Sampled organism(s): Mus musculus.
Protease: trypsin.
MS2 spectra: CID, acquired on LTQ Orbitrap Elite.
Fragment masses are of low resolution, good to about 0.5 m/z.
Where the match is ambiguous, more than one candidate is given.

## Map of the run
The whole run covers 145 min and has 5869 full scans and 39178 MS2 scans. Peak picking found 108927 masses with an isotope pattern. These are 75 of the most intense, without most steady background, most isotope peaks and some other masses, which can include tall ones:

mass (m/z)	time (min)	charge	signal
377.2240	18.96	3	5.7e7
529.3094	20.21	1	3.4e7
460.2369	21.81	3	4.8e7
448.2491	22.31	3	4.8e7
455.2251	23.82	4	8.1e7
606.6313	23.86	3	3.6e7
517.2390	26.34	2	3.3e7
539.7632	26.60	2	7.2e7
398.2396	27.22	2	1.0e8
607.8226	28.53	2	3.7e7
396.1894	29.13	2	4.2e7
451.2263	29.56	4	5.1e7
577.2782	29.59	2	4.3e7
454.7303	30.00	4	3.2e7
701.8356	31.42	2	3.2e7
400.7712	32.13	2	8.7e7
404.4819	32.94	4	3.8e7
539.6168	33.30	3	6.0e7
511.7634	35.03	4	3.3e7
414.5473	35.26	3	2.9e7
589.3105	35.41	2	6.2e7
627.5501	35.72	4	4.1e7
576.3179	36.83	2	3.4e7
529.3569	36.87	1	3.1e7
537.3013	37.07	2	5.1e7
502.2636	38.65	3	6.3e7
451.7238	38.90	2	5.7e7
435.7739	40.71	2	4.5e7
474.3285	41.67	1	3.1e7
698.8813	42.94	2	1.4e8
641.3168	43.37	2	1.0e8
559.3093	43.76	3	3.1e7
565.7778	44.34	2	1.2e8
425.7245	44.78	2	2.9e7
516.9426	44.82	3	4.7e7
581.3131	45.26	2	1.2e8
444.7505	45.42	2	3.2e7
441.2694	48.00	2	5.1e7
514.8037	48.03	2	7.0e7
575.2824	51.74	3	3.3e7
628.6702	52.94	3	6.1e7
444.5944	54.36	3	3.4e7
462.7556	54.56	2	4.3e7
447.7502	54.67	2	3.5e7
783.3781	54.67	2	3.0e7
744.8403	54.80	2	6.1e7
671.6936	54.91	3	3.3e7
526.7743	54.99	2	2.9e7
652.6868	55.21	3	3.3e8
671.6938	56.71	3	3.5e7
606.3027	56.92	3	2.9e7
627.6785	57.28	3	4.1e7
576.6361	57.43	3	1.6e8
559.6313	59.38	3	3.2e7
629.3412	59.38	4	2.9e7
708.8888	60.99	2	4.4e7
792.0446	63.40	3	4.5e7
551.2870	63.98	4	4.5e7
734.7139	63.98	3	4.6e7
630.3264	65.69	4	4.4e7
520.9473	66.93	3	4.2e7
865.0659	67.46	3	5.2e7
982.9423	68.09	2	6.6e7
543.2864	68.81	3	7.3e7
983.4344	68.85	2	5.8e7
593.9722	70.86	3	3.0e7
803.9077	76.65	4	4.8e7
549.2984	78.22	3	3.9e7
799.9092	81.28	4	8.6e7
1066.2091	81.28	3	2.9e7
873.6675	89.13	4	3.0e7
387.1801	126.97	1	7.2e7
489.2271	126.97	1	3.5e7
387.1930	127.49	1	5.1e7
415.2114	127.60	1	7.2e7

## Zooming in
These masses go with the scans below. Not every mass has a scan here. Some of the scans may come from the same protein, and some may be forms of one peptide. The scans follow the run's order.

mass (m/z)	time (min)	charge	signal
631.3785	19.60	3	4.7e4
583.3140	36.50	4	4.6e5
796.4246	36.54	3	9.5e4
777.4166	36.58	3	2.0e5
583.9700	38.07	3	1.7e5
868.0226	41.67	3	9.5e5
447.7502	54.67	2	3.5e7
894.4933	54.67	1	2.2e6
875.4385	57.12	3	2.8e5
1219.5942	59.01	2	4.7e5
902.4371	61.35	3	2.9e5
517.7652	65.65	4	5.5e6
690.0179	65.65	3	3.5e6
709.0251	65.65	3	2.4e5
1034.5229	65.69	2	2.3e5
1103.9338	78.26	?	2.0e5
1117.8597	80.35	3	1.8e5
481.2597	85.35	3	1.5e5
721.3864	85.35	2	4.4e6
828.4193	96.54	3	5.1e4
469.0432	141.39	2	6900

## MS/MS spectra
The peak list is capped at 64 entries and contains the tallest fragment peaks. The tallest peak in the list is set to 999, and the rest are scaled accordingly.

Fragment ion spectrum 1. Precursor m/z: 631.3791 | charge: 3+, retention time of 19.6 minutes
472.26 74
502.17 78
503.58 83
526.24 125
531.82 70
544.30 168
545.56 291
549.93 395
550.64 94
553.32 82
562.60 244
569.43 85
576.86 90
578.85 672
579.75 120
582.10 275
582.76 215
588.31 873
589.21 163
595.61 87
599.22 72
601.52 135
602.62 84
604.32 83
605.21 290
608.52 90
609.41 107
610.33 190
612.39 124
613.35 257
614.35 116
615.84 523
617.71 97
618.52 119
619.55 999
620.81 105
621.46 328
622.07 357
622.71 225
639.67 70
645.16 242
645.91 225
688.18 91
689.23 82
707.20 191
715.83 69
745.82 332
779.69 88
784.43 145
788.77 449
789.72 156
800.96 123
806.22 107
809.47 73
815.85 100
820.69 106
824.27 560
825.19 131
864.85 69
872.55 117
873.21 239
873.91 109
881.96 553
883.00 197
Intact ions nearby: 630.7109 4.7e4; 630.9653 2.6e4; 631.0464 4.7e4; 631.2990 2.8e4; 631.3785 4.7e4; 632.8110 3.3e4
Putative peptide: KDAPVKKPAGPSISKPAAK at M+2, probability 0.98
Protein: Myosin light chain 6B (Myl6b, Q8CI43)
Matched peaks: 601.52 y6, 562.60 y12^2, 788.77 y16^2, 824.27 y17^2, 549.93 y17^3, 881.96 y18^2, 588.31 y18^3, 545.56 b11^2, 872.55 b18^2 or y18-H2O^2

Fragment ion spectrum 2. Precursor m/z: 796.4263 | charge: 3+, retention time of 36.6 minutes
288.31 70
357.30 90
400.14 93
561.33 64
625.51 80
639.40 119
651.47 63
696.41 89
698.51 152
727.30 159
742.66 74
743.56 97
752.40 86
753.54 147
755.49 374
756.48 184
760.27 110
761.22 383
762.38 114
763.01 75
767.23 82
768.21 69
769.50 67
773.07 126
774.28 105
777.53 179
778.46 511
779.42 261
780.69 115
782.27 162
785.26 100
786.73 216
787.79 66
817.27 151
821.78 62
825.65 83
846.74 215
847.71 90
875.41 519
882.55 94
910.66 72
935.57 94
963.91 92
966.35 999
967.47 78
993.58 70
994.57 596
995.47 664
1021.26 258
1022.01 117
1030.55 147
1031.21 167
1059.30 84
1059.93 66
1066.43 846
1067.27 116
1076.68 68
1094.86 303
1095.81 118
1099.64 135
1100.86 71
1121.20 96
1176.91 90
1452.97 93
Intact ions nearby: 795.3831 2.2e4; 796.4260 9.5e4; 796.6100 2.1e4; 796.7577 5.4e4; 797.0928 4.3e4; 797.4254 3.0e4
Putative peptide: unassigned

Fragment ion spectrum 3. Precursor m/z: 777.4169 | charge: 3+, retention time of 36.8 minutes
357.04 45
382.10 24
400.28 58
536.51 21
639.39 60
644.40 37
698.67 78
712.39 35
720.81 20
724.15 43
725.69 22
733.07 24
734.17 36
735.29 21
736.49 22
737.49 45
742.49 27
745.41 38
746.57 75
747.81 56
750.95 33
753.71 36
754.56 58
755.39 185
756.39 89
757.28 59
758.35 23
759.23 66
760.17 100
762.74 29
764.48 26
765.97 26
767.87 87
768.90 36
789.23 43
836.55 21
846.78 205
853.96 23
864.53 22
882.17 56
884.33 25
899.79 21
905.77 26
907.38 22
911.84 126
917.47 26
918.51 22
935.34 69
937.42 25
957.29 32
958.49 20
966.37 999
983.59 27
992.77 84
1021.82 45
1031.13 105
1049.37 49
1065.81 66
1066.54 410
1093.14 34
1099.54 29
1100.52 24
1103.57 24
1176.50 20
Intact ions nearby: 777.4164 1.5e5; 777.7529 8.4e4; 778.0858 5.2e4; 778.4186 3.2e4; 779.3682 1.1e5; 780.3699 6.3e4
Putative peptide: AKAEPAAPQAPAKSQEPPVDLSK, probability 0.99
Protein: Myosin light chain 6B (Myl6b, Q8CI43)
Matched peaks: 755.39 y7, 884.33 y8, 1099.54 y10, 846.78 y16^2, 882.17 y17^2, 966.37 y19^2, 1066.54 y21^2, 400.28 b4, 639.39 b7, 736.49 b8, 864.53 b9, 1103.57 b12, 992.77 b20^2, 756.39 y7 isotope, 1100.52 y10 isotope

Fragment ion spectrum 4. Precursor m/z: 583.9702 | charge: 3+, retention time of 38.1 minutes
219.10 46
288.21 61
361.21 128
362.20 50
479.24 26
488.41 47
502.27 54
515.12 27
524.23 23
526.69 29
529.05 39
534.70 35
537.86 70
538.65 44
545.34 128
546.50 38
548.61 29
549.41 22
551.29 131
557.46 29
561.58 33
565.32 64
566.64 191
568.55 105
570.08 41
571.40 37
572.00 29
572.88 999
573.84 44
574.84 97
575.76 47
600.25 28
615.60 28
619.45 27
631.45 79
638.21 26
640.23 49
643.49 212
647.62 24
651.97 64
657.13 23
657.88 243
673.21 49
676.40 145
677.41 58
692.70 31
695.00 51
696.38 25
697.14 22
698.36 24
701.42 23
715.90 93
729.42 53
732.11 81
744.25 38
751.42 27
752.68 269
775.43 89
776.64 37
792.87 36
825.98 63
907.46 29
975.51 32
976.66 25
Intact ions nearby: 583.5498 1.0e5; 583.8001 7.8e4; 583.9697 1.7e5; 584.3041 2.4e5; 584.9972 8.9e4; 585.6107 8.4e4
Putative peptide: VFDKEGNGKVMGAELR, probability 0.99
Protein: Myosin light chain 6B (Myl6b, Q8CI43)
Matched peaks: 288.21 y2, 545.34 y5, 775.43 y7, 566.64 y11^2, 695.00 y13^2, 752.68 y14^2, 825.98 y15^2, 551.29 y15^3, 619.45 b5, 975.51 b9, 732.11 b14^2, 676.40 y6 or b6, 546.50 y5 isotope, 976.66 b9 isotope

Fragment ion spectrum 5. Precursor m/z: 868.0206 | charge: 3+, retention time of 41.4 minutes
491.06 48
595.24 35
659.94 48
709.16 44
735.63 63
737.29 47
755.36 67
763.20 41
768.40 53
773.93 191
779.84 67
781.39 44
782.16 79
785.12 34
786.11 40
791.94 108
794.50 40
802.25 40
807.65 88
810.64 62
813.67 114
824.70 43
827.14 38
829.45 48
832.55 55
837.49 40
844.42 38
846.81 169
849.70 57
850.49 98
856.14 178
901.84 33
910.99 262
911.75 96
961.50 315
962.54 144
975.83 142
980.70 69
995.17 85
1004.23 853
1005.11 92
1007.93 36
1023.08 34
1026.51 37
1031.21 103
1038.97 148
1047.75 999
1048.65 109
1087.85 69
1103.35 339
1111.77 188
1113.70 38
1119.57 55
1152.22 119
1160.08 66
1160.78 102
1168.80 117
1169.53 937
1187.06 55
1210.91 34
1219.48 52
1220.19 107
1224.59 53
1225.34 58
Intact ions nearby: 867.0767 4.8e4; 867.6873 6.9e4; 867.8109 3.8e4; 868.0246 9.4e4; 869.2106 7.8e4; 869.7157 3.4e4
Putative peptide: YTDQSGEEEEDYESEEQLQHR at M+1, probability 0.50 / YTDQSGEEEEDYESEEQLQ[Deamidated]HR, probability 0.10 / YTDQSGEEEEDYESEEQ[Deamidated]LQHR, probability 0.10
Protein: Ubiquinone biosynthesis protein COQ9, mitochondrial (Coq9, Q8K1Z0), if the peptide is right
Matched peaks, taking the likeliest candidate: 1026.51 y8, 659.94 y10^2, 846.81 y13^2, 910.99 y14^2, 975.83 y15^2, 1004.23 y16^2, 1047.75 y17^2, 1111.77 y18^2, 1168.80 y19^2, 1219.48 y20^2, 813.67 y20^3, 595.24 b5, 781.39 b7

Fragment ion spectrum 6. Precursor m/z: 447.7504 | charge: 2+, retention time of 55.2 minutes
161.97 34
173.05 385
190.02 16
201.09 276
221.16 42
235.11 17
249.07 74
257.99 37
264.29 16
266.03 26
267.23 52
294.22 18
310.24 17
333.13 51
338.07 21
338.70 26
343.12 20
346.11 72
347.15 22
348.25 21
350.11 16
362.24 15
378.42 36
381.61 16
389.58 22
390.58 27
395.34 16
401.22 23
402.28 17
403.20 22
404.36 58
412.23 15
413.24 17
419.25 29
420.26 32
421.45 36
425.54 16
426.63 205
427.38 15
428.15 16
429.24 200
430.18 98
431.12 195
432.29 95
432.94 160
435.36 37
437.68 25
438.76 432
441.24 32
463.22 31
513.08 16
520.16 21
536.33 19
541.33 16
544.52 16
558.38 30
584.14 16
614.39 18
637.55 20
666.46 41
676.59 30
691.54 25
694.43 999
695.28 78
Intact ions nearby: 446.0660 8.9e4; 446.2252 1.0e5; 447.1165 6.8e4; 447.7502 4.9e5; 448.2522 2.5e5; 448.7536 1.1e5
Putative peptide: SLGTELFK, probability 0.90
Protein: Myosin-2 (Myh2, G3UW82)
Matched peaks: 694.43 y6, 201.09 b2, 257.99 b3, 173.05 a2, 438.76 p-H2O^2, 695.28 y6 isotope

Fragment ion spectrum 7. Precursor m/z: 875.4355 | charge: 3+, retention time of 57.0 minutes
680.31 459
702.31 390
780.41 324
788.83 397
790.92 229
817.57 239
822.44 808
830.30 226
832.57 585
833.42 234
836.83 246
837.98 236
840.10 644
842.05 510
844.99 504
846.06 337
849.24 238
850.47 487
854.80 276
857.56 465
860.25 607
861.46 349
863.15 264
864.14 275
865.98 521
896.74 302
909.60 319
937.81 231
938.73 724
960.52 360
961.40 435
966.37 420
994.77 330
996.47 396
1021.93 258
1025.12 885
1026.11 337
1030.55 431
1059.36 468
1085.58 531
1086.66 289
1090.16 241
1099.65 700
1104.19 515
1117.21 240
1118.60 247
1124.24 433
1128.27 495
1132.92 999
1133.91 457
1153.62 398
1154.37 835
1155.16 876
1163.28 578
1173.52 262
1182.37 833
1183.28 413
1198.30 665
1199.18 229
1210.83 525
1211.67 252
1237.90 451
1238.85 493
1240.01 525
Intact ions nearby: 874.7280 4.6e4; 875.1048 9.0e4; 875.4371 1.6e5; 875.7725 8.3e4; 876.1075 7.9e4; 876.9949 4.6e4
Putative peptide: K[Carboxymethyl]IQHELEEAEERADIAESQVNK, probability 0.25 / K[Carboxymethyl]LQHELEEAEERADIAESQVNK, probability 0.25 / KIQHELEEAEERADIAESQVNK[Carboxymethyl], probability 0.15
Protein: Myosin-2 (Myh2, G3UW82) (or a close relative), if the peptide is right
Matched peaks, taking the likeliest candidate: 680.31 y12^2, 780.41 y14^2, 844.99 y15^2, 909.60 y16^2, 966.37 y17^2, 1030.55 y18^2, 1163.28 y20^2, 1090.16 y19-H2O^2, 1118.60 b9-H2O, 1173.52 b20-H2O^2

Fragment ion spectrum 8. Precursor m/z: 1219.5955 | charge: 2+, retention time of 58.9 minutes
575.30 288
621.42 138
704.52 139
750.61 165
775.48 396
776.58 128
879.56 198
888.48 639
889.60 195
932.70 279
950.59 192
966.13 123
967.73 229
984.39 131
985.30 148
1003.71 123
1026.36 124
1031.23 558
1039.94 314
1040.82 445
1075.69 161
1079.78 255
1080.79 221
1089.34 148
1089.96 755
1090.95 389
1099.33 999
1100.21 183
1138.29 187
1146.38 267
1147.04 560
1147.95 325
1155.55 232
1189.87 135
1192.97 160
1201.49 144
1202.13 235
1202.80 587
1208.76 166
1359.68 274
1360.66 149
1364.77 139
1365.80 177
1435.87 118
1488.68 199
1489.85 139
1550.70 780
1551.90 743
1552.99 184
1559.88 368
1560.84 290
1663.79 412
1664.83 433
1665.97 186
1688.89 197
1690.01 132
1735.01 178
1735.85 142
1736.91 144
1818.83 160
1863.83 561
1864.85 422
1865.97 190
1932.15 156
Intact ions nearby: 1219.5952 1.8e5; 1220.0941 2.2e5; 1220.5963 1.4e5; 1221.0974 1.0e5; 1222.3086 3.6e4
Putative peptide: IQHELEEAEERADIAESQVNK, probability 0.50 / LQHELEEAEERADIAESQVNK, probability 0.50
Protein: Myosin-2 (Myh2, G3UW82) (or a close relative)
Matched peaks, taking the likeliest candidate: 575.30 y5, 775.48 y7, 888.48 y8, 1359.68 y12, 1488.68 y13, 1559.88 y14, 1688.89 y15, 966.13 y17^2, 1099.33 y19^2, 621.42 b5, 879.56 b7, 950.59 b8, 1364.77 b11, 1550.70 b13, 1663.79 b14, 1863.83 b16, 1039.94 b18^2, 1089.96 b19^2 or y19-H2O^2, 776.58 y7 isotope, 889.60 y8 isotope, 1360.66 y12 isotope, 1489.85 y13 isotope, 1560.84 y14 isotope, 1664.83 b14 isotope, 1690.01 y15 isotope, 1864.85 b16 isotope

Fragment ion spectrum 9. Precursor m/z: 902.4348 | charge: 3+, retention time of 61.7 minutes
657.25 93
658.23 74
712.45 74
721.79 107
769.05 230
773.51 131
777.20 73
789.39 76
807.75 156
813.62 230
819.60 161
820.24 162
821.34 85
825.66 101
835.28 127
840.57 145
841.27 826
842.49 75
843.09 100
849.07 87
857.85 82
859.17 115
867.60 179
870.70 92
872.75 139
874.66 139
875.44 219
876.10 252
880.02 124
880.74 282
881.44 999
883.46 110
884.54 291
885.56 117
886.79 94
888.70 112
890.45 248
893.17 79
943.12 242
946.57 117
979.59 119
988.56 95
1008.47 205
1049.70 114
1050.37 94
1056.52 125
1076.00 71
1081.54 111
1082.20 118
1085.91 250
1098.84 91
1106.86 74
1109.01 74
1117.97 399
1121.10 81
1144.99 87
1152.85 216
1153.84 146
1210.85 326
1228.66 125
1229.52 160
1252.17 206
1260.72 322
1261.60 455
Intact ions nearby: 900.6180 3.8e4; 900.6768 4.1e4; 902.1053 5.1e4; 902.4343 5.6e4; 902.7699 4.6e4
Putative peptide: AITDAAM[Oxidation]MAEELKKEQDTSAHLER at M+1, probability 0.85
Protein: Myosin-2 (Myh2, G3UW82) (or a close relative)
Matched peaks: 712.45 y6, 813.62 y7, 1056.52 y9, 1081.54 y18^2, 1152.85 y20^2, 1260.72 y22^2, 946.57 b17^2, 1076.00 b20^2

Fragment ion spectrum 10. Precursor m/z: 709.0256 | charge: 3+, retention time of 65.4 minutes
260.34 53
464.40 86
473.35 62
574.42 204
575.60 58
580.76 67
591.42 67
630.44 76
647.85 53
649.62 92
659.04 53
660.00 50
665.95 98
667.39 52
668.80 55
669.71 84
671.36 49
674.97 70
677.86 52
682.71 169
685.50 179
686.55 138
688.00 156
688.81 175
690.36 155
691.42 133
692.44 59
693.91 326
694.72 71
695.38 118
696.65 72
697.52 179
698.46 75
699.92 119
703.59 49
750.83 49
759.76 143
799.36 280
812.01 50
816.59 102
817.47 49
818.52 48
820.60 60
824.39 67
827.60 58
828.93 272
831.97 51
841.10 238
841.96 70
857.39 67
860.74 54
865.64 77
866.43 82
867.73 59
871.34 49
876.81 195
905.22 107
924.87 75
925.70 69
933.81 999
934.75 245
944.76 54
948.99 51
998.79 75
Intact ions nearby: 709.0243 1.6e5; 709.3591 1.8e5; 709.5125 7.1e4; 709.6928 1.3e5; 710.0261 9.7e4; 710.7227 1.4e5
Putative peptide: MKNAYEESLDQLETLK[Carbamidomethyl]R, probability 0.70
Protein: Myosin-2 (Myh2, G3UW82), if the peptide is right
Matched peaks: 473.35 y3, 574.42 y4, 816.59 y6, 630.44 y10^2, 759.76 y12^2, 841.10 y13^2, 876.81 y14^2, 933.81 y15^2, 260.34 b2, 866.43 b7, 575.60 y4 isotope, 817.47 y6 isotope

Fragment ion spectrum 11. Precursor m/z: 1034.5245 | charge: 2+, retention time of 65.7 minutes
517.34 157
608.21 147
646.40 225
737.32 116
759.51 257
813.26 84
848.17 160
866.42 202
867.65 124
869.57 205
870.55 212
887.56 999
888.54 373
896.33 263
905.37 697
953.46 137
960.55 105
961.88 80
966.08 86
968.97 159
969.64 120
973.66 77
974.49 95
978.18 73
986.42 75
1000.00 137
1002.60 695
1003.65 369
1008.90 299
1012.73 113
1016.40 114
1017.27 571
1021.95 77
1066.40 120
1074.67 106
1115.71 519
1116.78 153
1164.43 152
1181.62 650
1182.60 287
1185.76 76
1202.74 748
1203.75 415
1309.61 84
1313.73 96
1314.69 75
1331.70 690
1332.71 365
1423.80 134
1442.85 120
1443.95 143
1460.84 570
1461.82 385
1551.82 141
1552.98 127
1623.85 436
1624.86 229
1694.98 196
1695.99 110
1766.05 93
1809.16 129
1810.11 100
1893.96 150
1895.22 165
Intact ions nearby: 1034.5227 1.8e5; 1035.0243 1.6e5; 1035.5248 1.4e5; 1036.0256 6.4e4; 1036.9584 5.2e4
Putative peptide: MKNAYEESLDQLETLKR, probability 0.99
Protein: Myosin-2 (Myh2, G3UW82)
Matched peaks: 517.34 y4, 646.40 y5, 759.51 y6, 887.56 y7, 1002.60 y8, 1115.71 y9, 1202.74 y10, 1331.70 y11, 1460.84 y12, 1623.85 y13, 1694.98 y14, 848.17 y14^2, 905.37 y15^2, 968.97 y16^2, 608.21 b5, 737.32 b6, 866.42 b7, 953.46 b8, 1066.40 b9, 1181.62 b10, 1309.61 b11, 1551.82 b13, 1893.96 b16, 869.57 y7-H2O, 870.55 y7-NH3, 1185.76 y10-NH3, 1313.73 y11-H2O, 1442.85 y12-H2O, 1164.43 b10-NH3, 888.54 y7 isotope, 1003.65 y8 isotope, 1116.78 y9 isotope, 1182.60 b10 isotope, 1203.75 y10 isotope, 1332.71 y11 isotope, 1461.82 y12 isotope, 1552.98 b13 isotope, 1624.86 y13 isotope, 1695.99 y14 isotope

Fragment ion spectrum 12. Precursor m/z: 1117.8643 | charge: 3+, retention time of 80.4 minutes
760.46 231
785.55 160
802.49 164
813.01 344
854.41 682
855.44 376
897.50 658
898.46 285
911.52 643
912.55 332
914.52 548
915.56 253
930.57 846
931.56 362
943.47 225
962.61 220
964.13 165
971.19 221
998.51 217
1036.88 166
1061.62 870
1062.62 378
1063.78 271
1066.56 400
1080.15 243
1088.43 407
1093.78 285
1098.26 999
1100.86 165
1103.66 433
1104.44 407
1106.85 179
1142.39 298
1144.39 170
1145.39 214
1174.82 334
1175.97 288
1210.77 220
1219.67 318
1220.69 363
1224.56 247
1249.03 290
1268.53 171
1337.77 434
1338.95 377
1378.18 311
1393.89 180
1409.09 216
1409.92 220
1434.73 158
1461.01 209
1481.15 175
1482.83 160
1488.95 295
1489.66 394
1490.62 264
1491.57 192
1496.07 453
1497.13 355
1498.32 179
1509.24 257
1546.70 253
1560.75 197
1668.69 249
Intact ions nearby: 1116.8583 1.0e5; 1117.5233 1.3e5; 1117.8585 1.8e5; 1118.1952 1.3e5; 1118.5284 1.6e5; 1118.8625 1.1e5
Putative peptide: no confident match

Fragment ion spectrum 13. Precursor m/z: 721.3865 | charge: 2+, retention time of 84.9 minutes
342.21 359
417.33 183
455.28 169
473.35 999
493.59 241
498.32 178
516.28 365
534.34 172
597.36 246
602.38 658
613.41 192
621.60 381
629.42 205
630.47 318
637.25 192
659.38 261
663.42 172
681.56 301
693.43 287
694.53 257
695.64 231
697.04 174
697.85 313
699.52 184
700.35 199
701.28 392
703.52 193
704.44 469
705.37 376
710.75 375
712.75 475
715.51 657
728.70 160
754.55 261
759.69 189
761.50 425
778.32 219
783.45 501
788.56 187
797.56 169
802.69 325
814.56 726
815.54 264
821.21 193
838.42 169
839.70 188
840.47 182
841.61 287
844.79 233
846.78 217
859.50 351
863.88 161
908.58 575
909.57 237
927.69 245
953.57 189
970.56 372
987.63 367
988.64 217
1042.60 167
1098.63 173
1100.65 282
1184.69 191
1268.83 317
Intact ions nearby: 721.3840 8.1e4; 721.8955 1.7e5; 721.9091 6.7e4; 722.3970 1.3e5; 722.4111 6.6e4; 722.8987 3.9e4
Putative peptide: NNLLQAELEELR, probability 0.90
Protein: Myosin-7 (Myh7, Q91Z83) (or a close relative)
Matched peaks: 417.33 y3, 659.38 y5, 788.56 y6, 859.50 y7, 987.63 y8, 1100.65 y9, 342.21 b3, 455.28 b4, 783.45 b7, 712.75 p-H2O^2, 988.64 y8 isotope

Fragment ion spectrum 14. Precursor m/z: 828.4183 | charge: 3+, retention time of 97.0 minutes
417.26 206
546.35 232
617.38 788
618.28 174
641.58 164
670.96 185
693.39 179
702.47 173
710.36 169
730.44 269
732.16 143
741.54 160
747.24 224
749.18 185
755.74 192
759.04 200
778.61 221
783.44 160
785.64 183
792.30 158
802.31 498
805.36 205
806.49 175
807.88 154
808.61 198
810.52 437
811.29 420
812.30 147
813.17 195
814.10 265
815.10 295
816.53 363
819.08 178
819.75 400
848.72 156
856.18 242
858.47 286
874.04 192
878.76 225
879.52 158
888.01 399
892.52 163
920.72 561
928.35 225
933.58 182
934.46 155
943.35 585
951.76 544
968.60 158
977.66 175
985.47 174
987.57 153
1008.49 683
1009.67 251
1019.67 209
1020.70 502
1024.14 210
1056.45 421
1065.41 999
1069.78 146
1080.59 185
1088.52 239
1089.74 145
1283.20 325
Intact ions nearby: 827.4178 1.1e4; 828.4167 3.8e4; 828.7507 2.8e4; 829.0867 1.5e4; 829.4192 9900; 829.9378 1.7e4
Putative peptide: ENKN[Ammonia-loss]LQQEISDLTEQIAEGGKR, probability 0.45 / EN[Ammonia-loss]KNLQQEISDLTEQIAEGGKR, probability 0.15 / ENKNLQQ[Ammonia-loss]EISDLTEQIAEGGKR, probability 0.05 / ENKNLQ[Ammonia-loss]QEISDLTEQIAEGGKR, probability 0.05
Protein: Myosin-2 (Myh2, G3UW82) (or a close relative), if the peptide is right
Matched peaks, taking the likeliest candidate: 417.26 y4, 546.35 y5, 617.38 y6, 730.44 y7, 858.47 y8, 987.57 y9, 1088.52 y10, 702.47 y13^2, 759.04 y14^2, 951.76 y17^2, 1008.49 y18^2, 1056.45 y19^2, 710.36 b6, 1080.59 b9, 749.18 b13^2, 693.39 y13-H2O^2 or b6-NH3, 618.28 y6 isotope

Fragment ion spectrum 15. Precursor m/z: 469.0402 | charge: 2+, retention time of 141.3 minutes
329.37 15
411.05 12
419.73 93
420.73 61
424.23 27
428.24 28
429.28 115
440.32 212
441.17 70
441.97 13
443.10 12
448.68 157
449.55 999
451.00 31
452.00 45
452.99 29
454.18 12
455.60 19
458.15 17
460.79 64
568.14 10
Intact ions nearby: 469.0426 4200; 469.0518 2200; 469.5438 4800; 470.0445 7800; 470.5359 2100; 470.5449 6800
Putative peptide: no peptide assigned

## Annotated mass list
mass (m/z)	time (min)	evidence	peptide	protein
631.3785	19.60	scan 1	KDAPVKKPAGPSISKPAAK at M+2	Myl6b
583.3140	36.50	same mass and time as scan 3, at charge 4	AKAEPAAPQAPAKSQEPPVDLSK	Myl6b
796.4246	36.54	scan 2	not assigned	-
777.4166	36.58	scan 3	AKAEPAAPQAPAKSQEPPVDLSK	Myl6b
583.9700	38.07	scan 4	VFDKEGNGKVMGAELR	Myl6b
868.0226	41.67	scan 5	YTDQSGEEEEDYESEEQLQHR at M+1 (uncertain)	Coq9, if the peptide is right
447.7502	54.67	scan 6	SLGTELFK	Myh2
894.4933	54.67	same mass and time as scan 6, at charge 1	SLGTELFK	Myh2
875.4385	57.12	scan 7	K[Carboxymethyl]IQHELEEAEERADIAESQVNK (only a guess)	Myh2 (or a close relative), if the peptide is right
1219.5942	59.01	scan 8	IQHELEEAEERADIAESQVNK (I or L uncertain)	Myh2 (or a close relative)
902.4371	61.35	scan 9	AITDAAM[Oxidation]MAEELKKEQDTSAHLER at M+1	Myh2 (or a close relative)
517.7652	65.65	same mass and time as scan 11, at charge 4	MKNAYEESLDQLETLKR	Myh2
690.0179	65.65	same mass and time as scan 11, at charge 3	MKNAYEESLDQLETLKR	Myh2
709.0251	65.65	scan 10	MKNAYEESLDQLETLK[Carbamidomethyl]R (uncertain)	Myh2, if the peptide is right
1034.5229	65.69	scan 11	MKNAYEESLDQLETLKR	Myh2
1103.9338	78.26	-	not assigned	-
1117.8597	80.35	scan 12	not assigned	-
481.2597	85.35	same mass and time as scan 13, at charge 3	NNLLQAELEELR	Myh7 (or a close relative)
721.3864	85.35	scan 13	NNLLQAELEELR	Myh7 (or a close relative)
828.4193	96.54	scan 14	ENKN[Ammonia-loss]LQQEISDLTEQIAEGGKR (only a guess)	Myh2 (or a close relative), if the peptide is right
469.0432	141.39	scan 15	not assigned	-

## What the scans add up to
- Scans 1, 3 and 4: 3 peptides of Myosin light chain 6B (Myl6b, Q8CI43). These scans cover residues 5-23, 33-55 and 151-166 of its 207 residues.
- Scans 6, 8, 9 and 11: 4 peptides of Myosin-2 (Myh2, G3UW82). These scans cover residues 1483-1507, 1765-1788 and 1906-1926 of its 1942 residues. 2 of the peptides could also come from a close relative. Scans 7, 10 and 14 may belong here too.